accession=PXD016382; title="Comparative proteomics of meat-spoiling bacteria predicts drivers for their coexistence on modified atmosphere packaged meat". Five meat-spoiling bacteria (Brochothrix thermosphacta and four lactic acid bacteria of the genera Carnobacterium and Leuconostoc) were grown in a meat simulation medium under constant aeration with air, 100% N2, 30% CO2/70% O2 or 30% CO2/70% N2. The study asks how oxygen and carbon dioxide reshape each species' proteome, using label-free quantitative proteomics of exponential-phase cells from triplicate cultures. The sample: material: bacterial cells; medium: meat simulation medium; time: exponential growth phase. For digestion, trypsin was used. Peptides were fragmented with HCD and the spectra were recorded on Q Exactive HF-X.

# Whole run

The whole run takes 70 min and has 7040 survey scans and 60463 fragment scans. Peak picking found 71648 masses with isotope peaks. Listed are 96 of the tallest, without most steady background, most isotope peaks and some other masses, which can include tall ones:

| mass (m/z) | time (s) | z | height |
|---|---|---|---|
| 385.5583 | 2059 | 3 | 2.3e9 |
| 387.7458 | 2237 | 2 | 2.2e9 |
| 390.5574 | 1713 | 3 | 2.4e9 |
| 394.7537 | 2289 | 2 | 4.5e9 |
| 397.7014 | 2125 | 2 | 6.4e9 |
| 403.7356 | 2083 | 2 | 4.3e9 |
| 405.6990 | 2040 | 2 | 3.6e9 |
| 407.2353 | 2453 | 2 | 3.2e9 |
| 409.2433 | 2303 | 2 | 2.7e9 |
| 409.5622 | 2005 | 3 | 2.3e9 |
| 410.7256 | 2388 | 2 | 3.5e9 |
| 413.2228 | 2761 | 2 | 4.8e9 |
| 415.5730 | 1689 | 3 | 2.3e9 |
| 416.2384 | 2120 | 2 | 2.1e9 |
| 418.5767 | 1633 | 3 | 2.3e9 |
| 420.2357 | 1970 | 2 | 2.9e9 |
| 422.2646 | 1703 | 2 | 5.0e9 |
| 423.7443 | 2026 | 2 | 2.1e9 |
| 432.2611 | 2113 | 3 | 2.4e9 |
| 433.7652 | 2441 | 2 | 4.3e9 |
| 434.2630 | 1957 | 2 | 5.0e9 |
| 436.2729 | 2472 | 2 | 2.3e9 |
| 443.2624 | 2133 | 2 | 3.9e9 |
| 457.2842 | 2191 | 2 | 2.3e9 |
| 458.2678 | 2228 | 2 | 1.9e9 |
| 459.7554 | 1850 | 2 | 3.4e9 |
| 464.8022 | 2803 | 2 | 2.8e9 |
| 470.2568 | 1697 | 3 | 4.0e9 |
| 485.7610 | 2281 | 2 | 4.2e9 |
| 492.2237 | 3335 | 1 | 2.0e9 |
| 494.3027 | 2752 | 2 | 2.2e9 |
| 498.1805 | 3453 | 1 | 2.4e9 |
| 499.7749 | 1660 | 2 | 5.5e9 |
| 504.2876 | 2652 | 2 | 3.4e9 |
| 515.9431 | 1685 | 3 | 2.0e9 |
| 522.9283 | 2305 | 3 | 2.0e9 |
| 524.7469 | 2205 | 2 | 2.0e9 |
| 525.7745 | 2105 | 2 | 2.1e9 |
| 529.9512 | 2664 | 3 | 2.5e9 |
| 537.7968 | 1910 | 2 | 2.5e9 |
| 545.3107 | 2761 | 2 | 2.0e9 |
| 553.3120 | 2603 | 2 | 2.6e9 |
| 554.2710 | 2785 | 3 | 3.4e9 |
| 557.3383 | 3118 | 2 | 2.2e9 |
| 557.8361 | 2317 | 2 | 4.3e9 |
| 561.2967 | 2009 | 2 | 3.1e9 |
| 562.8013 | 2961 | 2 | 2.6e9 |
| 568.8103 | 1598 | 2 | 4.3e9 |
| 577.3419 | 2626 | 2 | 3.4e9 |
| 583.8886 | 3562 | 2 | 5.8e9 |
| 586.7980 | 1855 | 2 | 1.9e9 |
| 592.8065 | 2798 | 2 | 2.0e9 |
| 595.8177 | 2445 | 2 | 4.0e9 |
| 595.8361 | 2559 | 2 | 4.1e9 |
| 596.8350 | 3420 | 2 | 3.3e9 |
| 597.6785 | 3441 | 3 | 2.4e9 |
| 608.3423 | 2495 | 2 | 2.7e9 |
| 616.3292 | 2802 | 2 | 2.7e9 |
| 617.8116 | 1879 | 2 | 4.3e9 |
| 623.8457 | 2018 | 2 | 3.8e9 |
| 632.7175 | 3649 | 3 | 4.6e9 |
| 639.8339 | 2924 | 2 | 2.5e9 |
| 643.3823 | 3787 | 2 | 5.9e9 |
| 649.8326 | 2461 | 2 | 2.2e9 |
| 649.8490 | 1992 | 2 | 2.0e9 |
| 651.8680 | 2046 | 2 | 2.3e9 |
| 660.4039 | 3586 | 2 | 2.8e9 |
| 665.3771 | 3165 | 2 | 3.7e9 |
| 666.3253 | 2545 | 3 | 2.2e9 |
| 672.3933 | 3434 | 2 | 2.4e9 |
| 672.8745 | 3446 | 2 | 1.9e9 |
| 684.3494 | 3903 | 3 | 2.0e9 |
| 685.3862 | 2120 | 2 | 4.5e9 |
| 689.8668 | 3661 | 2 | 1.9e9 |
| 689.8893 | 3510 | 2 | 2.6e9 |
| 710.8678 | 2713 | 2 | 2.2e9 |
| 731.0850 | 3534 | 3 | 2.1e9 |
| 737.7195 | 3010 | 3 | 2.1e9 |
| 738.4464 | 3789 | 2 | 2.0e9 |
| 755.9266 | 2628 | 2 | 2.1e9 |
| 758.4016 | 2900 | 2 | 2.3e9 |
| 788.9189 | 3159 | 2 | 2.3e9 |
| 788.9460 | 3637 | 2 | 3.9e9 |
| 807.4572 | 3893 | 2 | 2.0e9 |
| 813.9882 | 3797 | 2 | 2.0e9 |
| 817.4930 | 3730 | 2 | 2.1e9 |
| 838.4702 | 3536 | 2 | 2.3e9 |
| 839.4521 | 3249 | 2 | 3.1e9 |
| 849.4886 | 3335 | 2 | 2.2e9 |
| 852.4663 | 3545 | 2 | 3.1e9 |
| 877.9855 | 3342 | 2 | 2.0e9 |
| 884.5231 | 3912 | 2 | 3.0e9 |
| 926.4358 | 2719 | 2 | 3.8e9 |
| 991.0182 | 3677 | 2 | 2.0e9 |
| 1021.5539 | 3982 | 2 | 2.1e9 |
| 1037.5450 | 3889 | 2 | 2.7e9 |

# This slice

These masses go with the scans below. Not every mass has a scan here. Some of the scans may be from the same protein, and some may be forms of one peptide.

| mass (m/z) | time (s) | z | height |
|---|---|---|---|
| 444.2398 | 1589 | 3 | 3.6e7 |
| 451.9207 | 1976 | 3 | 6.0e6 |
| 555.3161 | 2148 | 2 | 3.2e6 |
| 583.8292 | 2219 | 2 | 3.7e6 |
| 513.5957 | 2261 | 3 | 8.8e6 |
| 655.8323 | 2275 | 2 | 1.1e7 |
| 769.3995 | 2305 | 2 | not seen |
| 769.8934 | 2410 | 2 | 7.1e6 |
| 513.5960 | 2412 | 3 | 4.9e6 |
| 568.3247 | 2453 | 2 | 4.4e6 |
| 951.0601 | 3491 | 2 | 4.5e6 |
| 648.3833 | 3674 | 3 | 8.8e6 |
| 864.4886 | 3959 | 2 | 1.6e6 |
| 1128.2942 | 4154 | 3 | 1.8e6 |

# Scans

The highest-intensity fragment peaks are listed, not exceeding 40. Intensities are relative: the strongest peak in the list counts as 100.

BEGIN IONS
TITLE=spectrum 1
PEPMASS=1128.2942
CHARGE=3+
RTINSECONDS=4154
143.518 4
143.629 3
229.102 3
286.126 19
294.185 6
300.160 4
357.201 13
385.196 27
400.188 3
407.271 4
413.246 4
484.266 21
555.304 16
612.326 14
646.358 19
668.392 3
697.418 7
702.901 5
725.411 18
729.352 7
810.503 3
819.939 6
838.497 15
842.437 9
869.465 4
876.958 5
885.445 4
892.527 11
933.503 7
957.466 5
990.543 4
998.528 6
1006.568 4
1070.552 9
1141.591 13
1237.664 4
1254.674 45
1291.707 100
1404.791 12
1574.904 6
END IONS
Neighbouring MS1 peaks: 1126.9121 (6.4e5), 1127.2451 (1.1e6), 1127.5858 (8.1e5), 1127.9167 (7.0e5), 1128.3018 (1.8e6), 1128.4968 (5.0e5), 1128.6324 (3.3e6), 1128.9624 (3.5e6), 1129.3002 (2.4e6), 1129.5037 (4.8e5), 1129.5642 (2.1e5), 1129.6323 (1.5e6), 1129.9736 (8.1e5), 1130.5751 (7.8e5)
Candidates: {"DEENKIIDIAIPMGVVAGLIPSTNPTSTVIFK": "99%"}
Source protein: Acetaldehyde dehydrogenase (BTBSAS_20015, A0A1D2LUF8)
Identified fragments: int. PM 229.102, int. PMG 286.126, y(2) 294.185, int. DIA 300.160, int. PMGV 385.196, int. PSTN 400.188, y(3) 407.271, int. IDIA 413.246, int. PMGVV 484.266, int. PMGVVA 555.304, y(12)^2 646.358, y(13)^2 702.901, b(6) 729.352, b(15)^2 819.939, b(7) 842.437, b(16)^2 869.465, y(8) 892.527, b(18)^2 933.503, b(8) 957.466, y(9) 1006.568, b(9) 1070.552, b(10) 1141.591, b(24)-NH3^2 1237.664, b(11) 1254.674, y(12) 1291.707, y(13) 1404.791, y(15) 1574.904

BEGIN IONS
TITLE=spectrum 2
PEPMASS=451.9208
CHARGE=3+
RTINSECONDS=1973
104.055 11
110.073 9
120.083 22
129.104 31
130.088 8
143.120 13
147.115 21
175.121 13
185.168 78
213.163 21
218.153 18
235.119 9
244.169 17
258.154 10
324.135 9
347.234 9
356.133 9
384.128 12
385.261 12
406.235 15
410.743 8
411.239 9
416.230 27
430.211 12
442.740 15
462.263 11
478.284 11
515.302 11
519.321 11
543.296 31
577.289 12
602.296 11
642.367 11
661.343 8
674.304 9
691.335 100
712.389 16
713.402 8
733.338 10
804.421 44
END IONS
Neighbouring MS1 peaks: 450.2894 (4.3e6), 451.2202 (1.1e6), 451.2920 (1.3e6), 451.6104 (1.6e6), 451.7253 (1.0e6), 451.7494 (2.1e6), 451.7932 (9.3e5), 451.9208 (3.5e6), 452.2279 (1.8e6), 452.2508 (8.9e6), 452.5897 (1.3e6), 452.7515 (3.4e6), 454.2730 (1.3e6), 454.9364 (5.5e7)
Candidates: {"SRN[Deamidated]AIVFSPHPK": "95%"}
Source protein: Acetaldehyde dehydrogenase (BTBSAS_20015, A0A1D2LUF8)
Identified fragments: imm(H) 110.073, imm(F) 120.083, y(1)-H2O 129.104, y(1)-NH3 130.088, y(1) 147.115, y(2) 244.169, y(7)^2 406.235, b(4) 430.211, y(4) 478.284, a(5) 515.302, b(5) 543.296, b(6) 642.367, y(6) 712.389

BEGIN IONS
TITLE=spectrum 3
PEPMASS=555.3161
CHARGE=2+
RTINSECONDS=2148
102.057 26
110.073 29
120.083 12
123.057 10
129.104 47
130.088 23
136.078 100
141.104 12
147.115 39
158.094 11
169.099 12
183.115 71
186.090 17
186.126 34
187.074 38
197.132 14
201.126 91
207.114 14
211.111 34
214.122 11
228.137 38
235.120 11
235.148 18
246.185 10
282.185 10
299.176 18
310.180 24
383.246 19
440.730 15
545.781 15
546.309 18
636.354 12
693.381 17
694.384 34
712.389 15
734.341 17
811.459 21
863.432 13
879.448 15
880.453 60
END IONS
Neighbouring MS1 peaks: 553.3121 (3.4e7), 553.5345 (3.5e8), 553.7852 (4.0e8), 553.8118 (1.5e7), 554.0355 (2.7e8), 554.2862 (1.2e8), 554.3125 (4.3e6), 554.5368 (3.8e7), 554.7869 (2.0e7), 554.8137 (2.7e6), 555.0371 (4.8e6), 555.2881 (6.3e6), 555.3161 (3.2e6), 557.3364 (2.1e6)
Against scan 2, the neutral mass is about 244.12 Da lighter. The peaks in common include scan 2's y(1) and y(6). Moved by the same mass: scan 2's b(4) to 186.090 (b(2) here), b(5) to 299.176 (b(3) here).
Candidates: {"NAIVFSPHPK": "90%"}
Source protein: Acetaldehyde dehydrogenase (BTBSAS_20015, A0A1D2LUF8)
Identified fragments: imm(H) 110.073, imm(F) 120.083, y(1)-H2O 129.104, y(1)-NH3 130.088, y(1) 147.115, a(2) 158.094, b(2) 186.090, b(3) 299.176, p-H2O^2 546.309, y(6)-H2O 694.384, y(6) 712.389, y(7) 811.459

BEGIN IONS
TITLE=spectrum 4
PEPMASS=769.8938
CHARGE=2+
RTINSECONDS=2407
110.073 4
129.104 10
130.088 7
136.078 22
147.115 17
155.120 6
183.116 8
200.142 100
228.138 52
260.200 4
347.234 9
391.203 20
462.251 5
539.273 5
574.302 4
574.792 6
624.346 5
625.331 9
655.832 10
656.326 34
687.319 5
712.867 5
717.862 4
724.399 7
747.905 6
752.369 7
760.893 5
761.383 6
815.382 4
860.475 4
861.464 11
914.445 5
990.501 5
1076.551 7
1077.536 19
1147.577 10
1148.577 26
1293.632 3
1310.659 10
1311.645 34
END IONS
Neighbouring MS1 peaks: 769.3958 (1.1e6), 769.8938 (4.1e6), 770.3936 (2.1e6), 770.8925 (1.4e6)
Candidates: {"NIYASEHVYN[Deamidated]SIK": "95%"}
Source protein: Acetaldehyde dehydrogenase (BTBSAS_20015, A0A1D2LUF8)
Identified fragments: imm(H) 110.073, y(1)-H2O 129.104, y(1)-NH3 130.088, imm(Y) 136.078, y(1) 147.115, a(2) 200.142, b(2) 228.138, y(2) 260.200, y(3) 347.234, b(3) 391.203, y(9)^2 539.273, y(10)^2 574.792, y(5) 625.331, y(11)^2 656.326, y(12)^2 712.867, y(6) 724.399, p-H2O^2 760.893, p-NH3^2 761.383, b(7) 815.382, y(7) 861.464, b(8) 914.445, y(8) 990.501, y(9) 1077.536, y(10) 1148.577, y(11)-H2O 1293.632, y(11) 1311.645

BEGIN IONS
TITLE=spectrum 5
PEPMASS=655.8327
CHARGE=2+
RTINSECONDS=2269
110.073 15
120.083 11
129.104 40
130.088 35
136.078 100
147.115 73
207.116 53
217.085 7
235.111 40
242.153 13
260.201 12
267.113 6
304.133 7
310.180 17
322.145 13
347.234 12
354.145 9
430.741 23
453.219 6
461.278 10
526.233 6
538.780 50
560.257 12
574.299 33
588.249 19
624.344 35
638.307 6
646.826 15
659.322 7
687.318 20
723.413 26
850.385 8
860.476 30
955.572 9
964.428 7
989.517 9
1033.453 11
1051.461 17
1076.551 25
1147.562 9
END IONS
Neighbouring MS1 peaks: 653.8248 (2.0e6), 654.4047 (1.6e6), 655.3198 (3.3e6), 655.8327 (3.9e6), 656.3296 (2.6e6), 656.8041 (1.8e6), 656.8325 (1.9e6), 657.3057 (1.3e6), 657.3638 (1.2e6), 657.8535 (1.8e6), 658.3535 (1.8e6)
Against scan 4, the neutral mass is about 228.12 Da lighter. The peaks in common include scan 4's y(1), y(2) and y(3).
Candidates: {"YASEHVYNSIK": "99%"}
Source protein: Acetaldehyde dehydrogenase (BTBSAS_20015, A0A1D2LUF8)
Identified fragments: imm(H) 110.073, y(1)-H2O 129.104, y(1)-NH3 130.088, imm(Y) 136.078, y(1) 147.115, a(2) 207.116, int. SE 217.085, b(2) 235.111, y(2) 260.201, int. EH 267.113, b(3)-H2O 304.133, b(3) 322.145, y(3) 347.234, int. SEH 354.145, y(7)^2 430.741, int. SEHV 453.219, y(4) 461.278, b(9)^2 526.233, y(9)^2 538.780, a(5) 560.257, y(10)^2 574.299, b(5) 588.249, y(5) 624.344, p-H2O^2 646.826, a(6) 659.322, b(6) 687.318, y(6) 723.413, b(7) 850.385, y(7) 860.476, b(8) 964.428, y(8) 989.517, b(9)-H2O 1033.453, b(9) 1051.461, y(9) 1076.551

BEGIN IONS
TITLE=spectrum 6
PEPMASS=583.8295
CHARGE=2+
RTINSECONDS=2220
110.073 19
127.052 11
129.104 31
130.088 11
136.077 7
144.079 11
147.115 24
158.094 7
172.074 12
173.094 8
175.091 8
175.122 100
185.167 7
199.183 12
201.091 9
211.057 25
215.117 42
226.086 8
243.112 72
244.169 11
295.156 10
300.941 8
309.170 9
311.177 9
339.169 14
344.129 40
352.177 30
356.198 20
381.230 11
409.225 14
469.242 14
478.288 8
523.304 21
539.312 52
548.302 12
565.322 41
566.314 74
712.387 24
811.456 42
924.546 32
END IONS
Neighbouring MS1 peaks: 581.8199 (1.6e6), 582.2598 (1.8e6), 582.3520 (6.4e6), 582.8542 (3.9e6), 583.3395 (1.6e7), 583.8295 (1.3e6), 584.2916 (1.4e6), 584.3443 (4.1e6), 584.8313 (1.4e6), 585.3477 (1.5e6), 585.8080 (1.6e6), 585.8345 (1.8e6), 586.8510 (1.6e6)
Against scan 3, this peptide measures about 57.03 Da heavier. Shared peaks include that scan's y(1), y(6) and y(7). Moved by the same mass: that scan's b(2) to 243.112, b(3) to 356.198.
Candidates: {"[Carbamidomethyl]-NAIVFSPHPK": "70%"}
Source protein: Acetaldehyde dehydrogenase (BTBSAS_20015, A0A1D2LUF8), if the peptide is right
Identified fragments: imm(H) 110.073, y(1)-H2O 129.104, y(1)-NH3 130.088, a(1) 144.079, y(1) 147.115, b(1) 172.074, a(2) 215.117, b(2)-NH3 226.086, b(2) 243.112, y(2) 244.169, b(3)-NH3 339.169, b(3) 356.198, y(3) 381.230, y(4) 478.288, y(5) 565.322, y(6) 712.387, y(7) 811.456, y(8) 924.546

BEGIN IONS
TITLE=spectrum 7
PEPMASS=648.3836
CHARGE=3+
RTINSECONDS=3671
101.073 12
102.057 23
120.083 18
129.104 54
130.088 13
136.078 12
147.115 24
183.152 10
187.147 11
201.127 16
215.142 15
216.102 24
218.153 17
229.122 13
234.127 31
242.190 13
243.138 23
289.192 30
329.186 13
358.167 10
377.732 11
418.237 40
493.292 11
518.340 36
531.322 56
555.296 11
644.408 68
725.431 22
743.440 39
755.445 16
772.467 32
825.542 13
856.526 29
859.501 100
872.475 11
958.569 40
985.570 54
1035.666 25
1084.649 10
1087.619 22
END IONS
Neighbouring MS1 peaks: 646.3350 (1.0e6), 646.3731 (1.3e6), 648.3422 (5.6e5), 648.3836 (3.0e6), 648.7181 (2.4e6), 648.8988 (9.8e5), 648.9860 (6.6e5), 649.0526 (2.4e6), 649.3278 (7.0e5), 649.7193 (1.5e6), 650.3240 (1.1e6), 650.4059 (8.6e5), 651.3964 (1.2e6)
Candidates: {"IKITDATLEVSQLIEAAK": "99%"}
Source protein: Acetaldehyde dehydrogenase (BTBSAS_20015, A0A1D2LUF8)
Identified fragments: imm(Q) 101.073, imm(E) 102.057, y(1)-H2O 129.104, y(1)-NH3 130.088, y(1) 147.115, int. IT-CO 187.147, y(2)-NH3 201.127, int. IT 215.142, int. SQ 216.102, y(2) 218.153, int. EV 229.122, b(2) 242.190, int. LE 243.138, y(3) 289.192, int. SQL 329.186, y(7)-H2O^2 377.732, y(4) 418.237, b(9)^2 493.292, y(5) 531.322, y(6) 644.408, b(7)-H2O 725.431, b(7) 743.440, y(7)-NH3 755.445, y(7) 772.467, b(8) 856.526, y(8) 859.501, y(9) 958.569, b(9) 985.570, b(10) 1084.649, y(10) 1087.619

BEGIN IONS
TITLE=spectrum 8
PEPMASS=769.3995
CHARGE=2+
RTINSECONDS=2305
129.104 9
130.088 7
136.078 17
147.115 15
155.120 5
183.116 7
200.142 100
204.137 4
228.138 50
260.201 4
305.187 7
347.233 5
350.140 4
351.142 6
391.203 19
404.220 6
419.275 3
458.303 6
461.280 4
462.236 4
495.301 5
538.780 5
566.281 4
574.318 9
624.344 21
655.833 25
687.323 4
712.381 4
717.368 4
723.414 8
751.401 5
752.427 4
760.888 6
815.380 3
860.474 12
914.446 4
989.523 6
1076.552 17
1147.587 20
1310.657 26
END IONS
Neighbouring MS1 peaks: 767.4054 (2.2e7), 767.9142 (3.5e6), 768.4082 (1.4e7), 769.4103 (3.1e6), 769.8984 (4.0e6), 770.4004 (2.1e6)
Against scan 4, the neutral mass is about 0.99 Da lighter. The peaks in common include scan 4's b(2), b(3), b(7), b(8), y(1), y(2) and y(3). Shifted by that mass: that scan's y(5) to 624.344, y(6) to 723.414, y(7) to 860.474, y(8) to 989.523, y(9) to 1076.552.
Candidates: {"NIYASEHVYNSIK": "99%"}
Source protein: Acetaldehyde dehydrogenase (BTBSAS_20015, A0A1D2LUF8)
Identified fragments: y(1)-H2O 129.104, y(1)-NH3 130.088, imm(Y) 136.078, y(1) 147.115, a(2) 200.142, b(2) 228.138, y(2) 260.201, y(3) 347.233, b(3) 391.203, y(4) 461.280, y(9)^2 538.780, y(5) 624.344, y(11)^2 655.833, y(12)^2 712.381, y(6) 723.414, p-NH3^2 760.888, b(7) 815.380, y(7) 860.474, b(8) 914.446, y(8) 989.523, y(9) 1076.552, y(10) 1147.587, y(11) 1310.657

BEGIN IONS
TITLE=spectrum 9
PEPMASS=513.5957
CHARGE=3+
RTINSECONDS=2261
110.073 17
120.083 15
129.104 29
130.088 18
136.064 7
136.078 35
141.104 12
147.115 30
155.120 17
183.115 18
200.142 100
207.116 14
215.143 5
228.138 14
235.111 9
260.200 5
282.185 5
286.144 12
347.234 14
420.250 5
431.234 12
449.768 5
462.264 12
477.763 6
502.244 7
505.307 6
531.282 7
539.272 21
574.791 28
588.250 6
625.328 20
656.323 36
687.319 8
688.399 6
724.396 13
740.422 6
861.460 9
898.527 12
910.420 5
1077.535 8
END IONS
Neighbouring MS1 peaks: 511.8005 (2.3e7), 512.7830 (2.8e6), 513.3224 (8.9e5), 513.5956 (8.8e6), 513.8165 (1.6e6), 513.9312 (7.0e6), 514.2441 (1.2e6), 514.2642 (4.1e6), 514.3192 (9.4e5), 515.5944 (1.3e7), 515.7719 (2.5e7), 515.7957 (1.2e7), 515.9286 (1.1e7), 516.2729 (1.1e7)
The same neutral mass as scan 4, in a different charge state, but 2 min earlier. The peaks in common include that scan's y(3), y(5), y(6), y(7), y(9), y(9)^2, y(10)^2 and y(11)^2.
Candidates: {"NIYASEHVYN[Deamidated]SIK": "99%"}
Source protein: Acetaldehyde dehydrogenase (BTBSAS_20015, A0A1D2LUF8)
Identified fragments: imm(H) 110.073, y(1)-H2O 129.104, y(1)-NH3 130.088, imm(Y) 136.078, y(1) 147.115, a(2) 200.142, int. YA-CO 207.116, b(2) 228.138, int. YA 235.111, y(2) 260.200, y(3) 347.234, y(7)^2 431.234, y(4) 462.264, y(9)^2 539.272, y(10)^2 574.791, y(5) 625.328, y(11)^2 656.323, y(6) 724.396, y(7) 861.460, y(9) 1077.535

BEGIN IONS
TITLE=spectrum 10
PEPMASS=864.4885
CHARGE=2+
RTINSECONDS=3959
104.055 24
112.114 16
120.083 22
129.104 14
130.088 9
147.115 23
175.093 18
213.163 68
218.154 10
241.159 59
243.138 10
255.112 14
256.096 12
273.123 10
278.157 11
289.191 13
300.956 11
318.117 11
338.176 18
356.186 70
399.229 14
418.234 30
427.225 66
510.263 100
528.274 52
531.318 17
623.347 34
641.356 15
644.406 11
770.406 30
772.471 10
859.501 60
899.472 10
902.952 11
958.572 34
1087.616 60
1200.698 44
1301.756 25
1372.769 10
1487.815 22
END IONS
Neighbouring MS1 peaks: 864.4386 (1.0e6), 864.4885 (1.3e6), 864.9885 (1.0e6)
Relative to scan 7, this peptide measures about 215.17 Da lighter. Shared peaks include scan 7's y(3), y(4), y(5), y(6), y(7), y(8), y(9) and y(10). Moved by the same mass: that scan's b(7) to 528.274 (b(5) here), b(8) to 641.356 (b(6) here), b(9) to 770.406 (b(7) here).
Candidates: {"[Delta:H(2)C(2)]-ITDATLEVSQLIEAAK": "85%"}
Source protein: Acetaldehyde dehydrogenase (BTBSAS_20015, A0A1D2LUF8)
Identified fragments: a(1) 112.114, y(1)-H2O 129.104, y(1)-NH3 130.088, y(1) 147.115, a(2) 213.163, y(2) 218.154, b(2) 241.159, int. LE 243.138, y(3) 289.191, b(3)-H2O 338.176, b(3) 356.186, a(4) 399.229, y(4) 418.234, b(4) 427.225, b(5)-H2O 510.263, b(5) 528.274, y(5) 531.318, b(6)-H2O 623.347, b(6) 641.356, y(6) 644.406, b(7) 770.406, y(7) 772.471, y(8) 859.501, y(9) 958.572, y(10) 1087.616, y(11) 1200.698, y(12) 1301.756, y(14) 1487.815

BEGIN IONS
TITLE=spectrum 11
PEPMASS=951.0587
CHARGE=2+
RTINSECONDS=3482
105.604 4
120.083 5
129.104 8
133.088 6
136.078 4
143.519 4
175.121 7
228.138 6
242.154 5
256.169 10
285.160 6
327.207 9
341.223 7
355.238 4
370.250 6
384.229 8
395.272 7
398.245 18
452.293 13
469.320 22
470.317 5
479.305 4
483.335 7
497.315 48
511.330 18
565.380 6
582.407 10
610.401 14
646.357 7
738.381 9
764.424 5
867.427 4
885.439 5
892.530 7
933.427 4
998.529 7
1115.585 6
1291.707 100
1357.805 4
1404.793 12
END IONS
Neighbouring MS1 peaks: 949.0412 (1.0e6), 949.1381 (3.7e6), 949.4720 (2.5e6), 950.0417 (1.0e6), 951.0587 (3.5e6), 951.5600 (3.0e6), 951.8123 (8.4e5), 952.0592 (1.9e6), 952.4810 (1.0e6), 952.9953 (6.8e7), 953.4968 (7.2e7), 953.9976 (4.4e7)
Relative to scan 1, this peptide measures about 1481.76 Da lighter. The peaks in common include that scan's y(8), y(12), y(12)^2 and y(13).
Candidates: {"GVVAGLIPSTNPTSTVIFK": "90%"}
Source protein: Acetaldehyde dehydrogenase (BTBSAS_20015, A0A1D2LUF8)
Identified fragments: imm(F) 120.083, a(2) 129.104, int. VAG 228.138, int. AGL 242.154, b(3) 256.169, b(4) 327.207, int. VAGL 341.223, int. AGLI 355.238, b(5) 384.229, a(6) 469.320, b(6)-H2O 479.305, b(6) 497.315, a(7) 582.407, b(7) 610.401, y(12)^2 646.357, y(8) 892.530, y(12) 1291.707, y(13) 1404.793

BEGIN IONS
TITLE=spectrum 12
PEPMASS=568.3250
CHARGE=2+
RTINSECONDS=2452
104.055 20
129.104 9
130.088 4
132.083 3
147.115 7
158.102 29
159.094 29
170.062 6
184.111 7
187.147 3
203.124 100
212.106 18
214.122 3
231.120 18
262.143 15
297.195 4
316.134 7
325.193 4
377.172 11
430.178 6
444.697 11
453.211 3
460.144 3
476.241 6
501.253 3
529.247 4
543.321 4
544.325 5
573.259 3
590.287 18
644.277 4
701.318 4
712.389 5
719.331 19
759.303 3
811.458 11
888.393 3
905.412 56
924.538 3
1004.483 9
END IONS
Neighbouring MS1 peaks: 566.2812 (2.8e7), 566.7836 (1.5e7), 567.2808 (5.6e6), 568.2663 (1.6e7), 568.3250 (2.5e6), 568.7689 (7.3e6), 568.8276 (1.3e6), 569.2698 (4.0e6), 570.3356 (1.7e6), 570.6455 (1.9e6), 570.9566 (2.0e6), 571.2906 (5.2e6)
Candidates: {"[Delta:H(2)C(2)]-NAIVFSPHPK": "35%"}
Source protein: Acetaldehyde dehydrogenase (BTBSAS_20015, A0A1D2LUF8), if the peptide is right
Identified fragments: y(1)-H2O 129.104, y(1)-NH3 130.088, y(1) 147.115, a(2) 184.111, b(2) 212.106, a(3) 297.195, b(3) 325.193, y(6) 712.389, y(7) 811.458, y(8) 924.538

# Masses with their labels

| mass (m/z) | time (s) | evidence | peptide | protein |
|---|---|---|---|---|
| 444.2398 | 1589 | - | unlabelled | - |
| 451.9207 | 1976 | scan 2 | SRN[Deamidated]AIVFSPHPK | Acetaldehyde dehydrogenase (A0A1D2LUF8) |
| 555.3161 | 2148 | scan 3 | NAIVFSPHPK | Acetaldehyde dehydrogenase (A0A1D2LUF8) |
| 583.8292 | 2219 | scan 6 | [Carbamidomethyl]-NAIVFSPHPK (uncertain) | Acetaldehyde dehydrogenase (A0A1D2LUF8), if the peptide is right |
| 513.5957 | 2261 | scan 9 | NIYASEHVYN[Deamidated]SIK | Acetaldehyde dehydrogenase (A0A1D2LUF8) |
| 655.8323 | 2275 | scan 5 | YASEHVYNSIK | Acetaldehyde dehydrogenase (A0A1D2LUF8) |
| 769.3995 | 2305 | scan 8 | NIYASEHVYNSIK | Acetaldehyde dehydrogenase (A0A1D2LUF8) |
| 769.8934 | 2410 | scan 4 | NIYASEHVYN[Deamidated]SIK | Acetaldehyde dehydrogenase (A0A1D2LUF8) |
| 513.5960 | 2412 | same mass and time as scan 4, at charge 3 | NIYASEHVYN[Deamidated]SIK | Acetaldehyde dehydrogenase (A0A1D2LUF8) |
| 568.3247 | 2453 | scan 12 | [Delta:H(2)C(2)]-NAIVFSPHPK (only a guess) | Acetaldehyde dehydrogenase (A0A1D2LUF8), if the peptide is right |
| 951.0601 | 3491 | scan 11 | GVVAGLIPSTNPTSTVIFK | Acetaldehyde dehydrogenase (A0A1D2LUF8) |
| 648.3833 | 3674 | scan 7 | IKITDATLEVSQLIEAAK | Acetaldehyde dehydrogenase (A0A1D2LUF8) |
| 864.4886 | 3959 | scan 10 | [Delta:H(2)C(2)]-ITDATLEVSQLIEAAK | Acetaldehyde dehydrogenase (A0A1D2LUF8) |
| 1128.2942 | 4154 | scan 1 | DEENKIIDIAIPMGVVAGLIPSTNPTSTVIFK | Acetaldehyde dehydrogenase (A0A1D2LUF8) |

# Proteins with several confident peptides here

- Scans 1, 2, 3, 4, 5, 7, 8, 9, 10 and 11: 8 peptides of Acetaldehyde dehydrogenase (BTBSAS_20015, A0A1D2LUF8). These scans cover residues 2-19, 71-83, 94-125 and 132-143 of its 446 residues. Scans 6 and 12 may belong here too.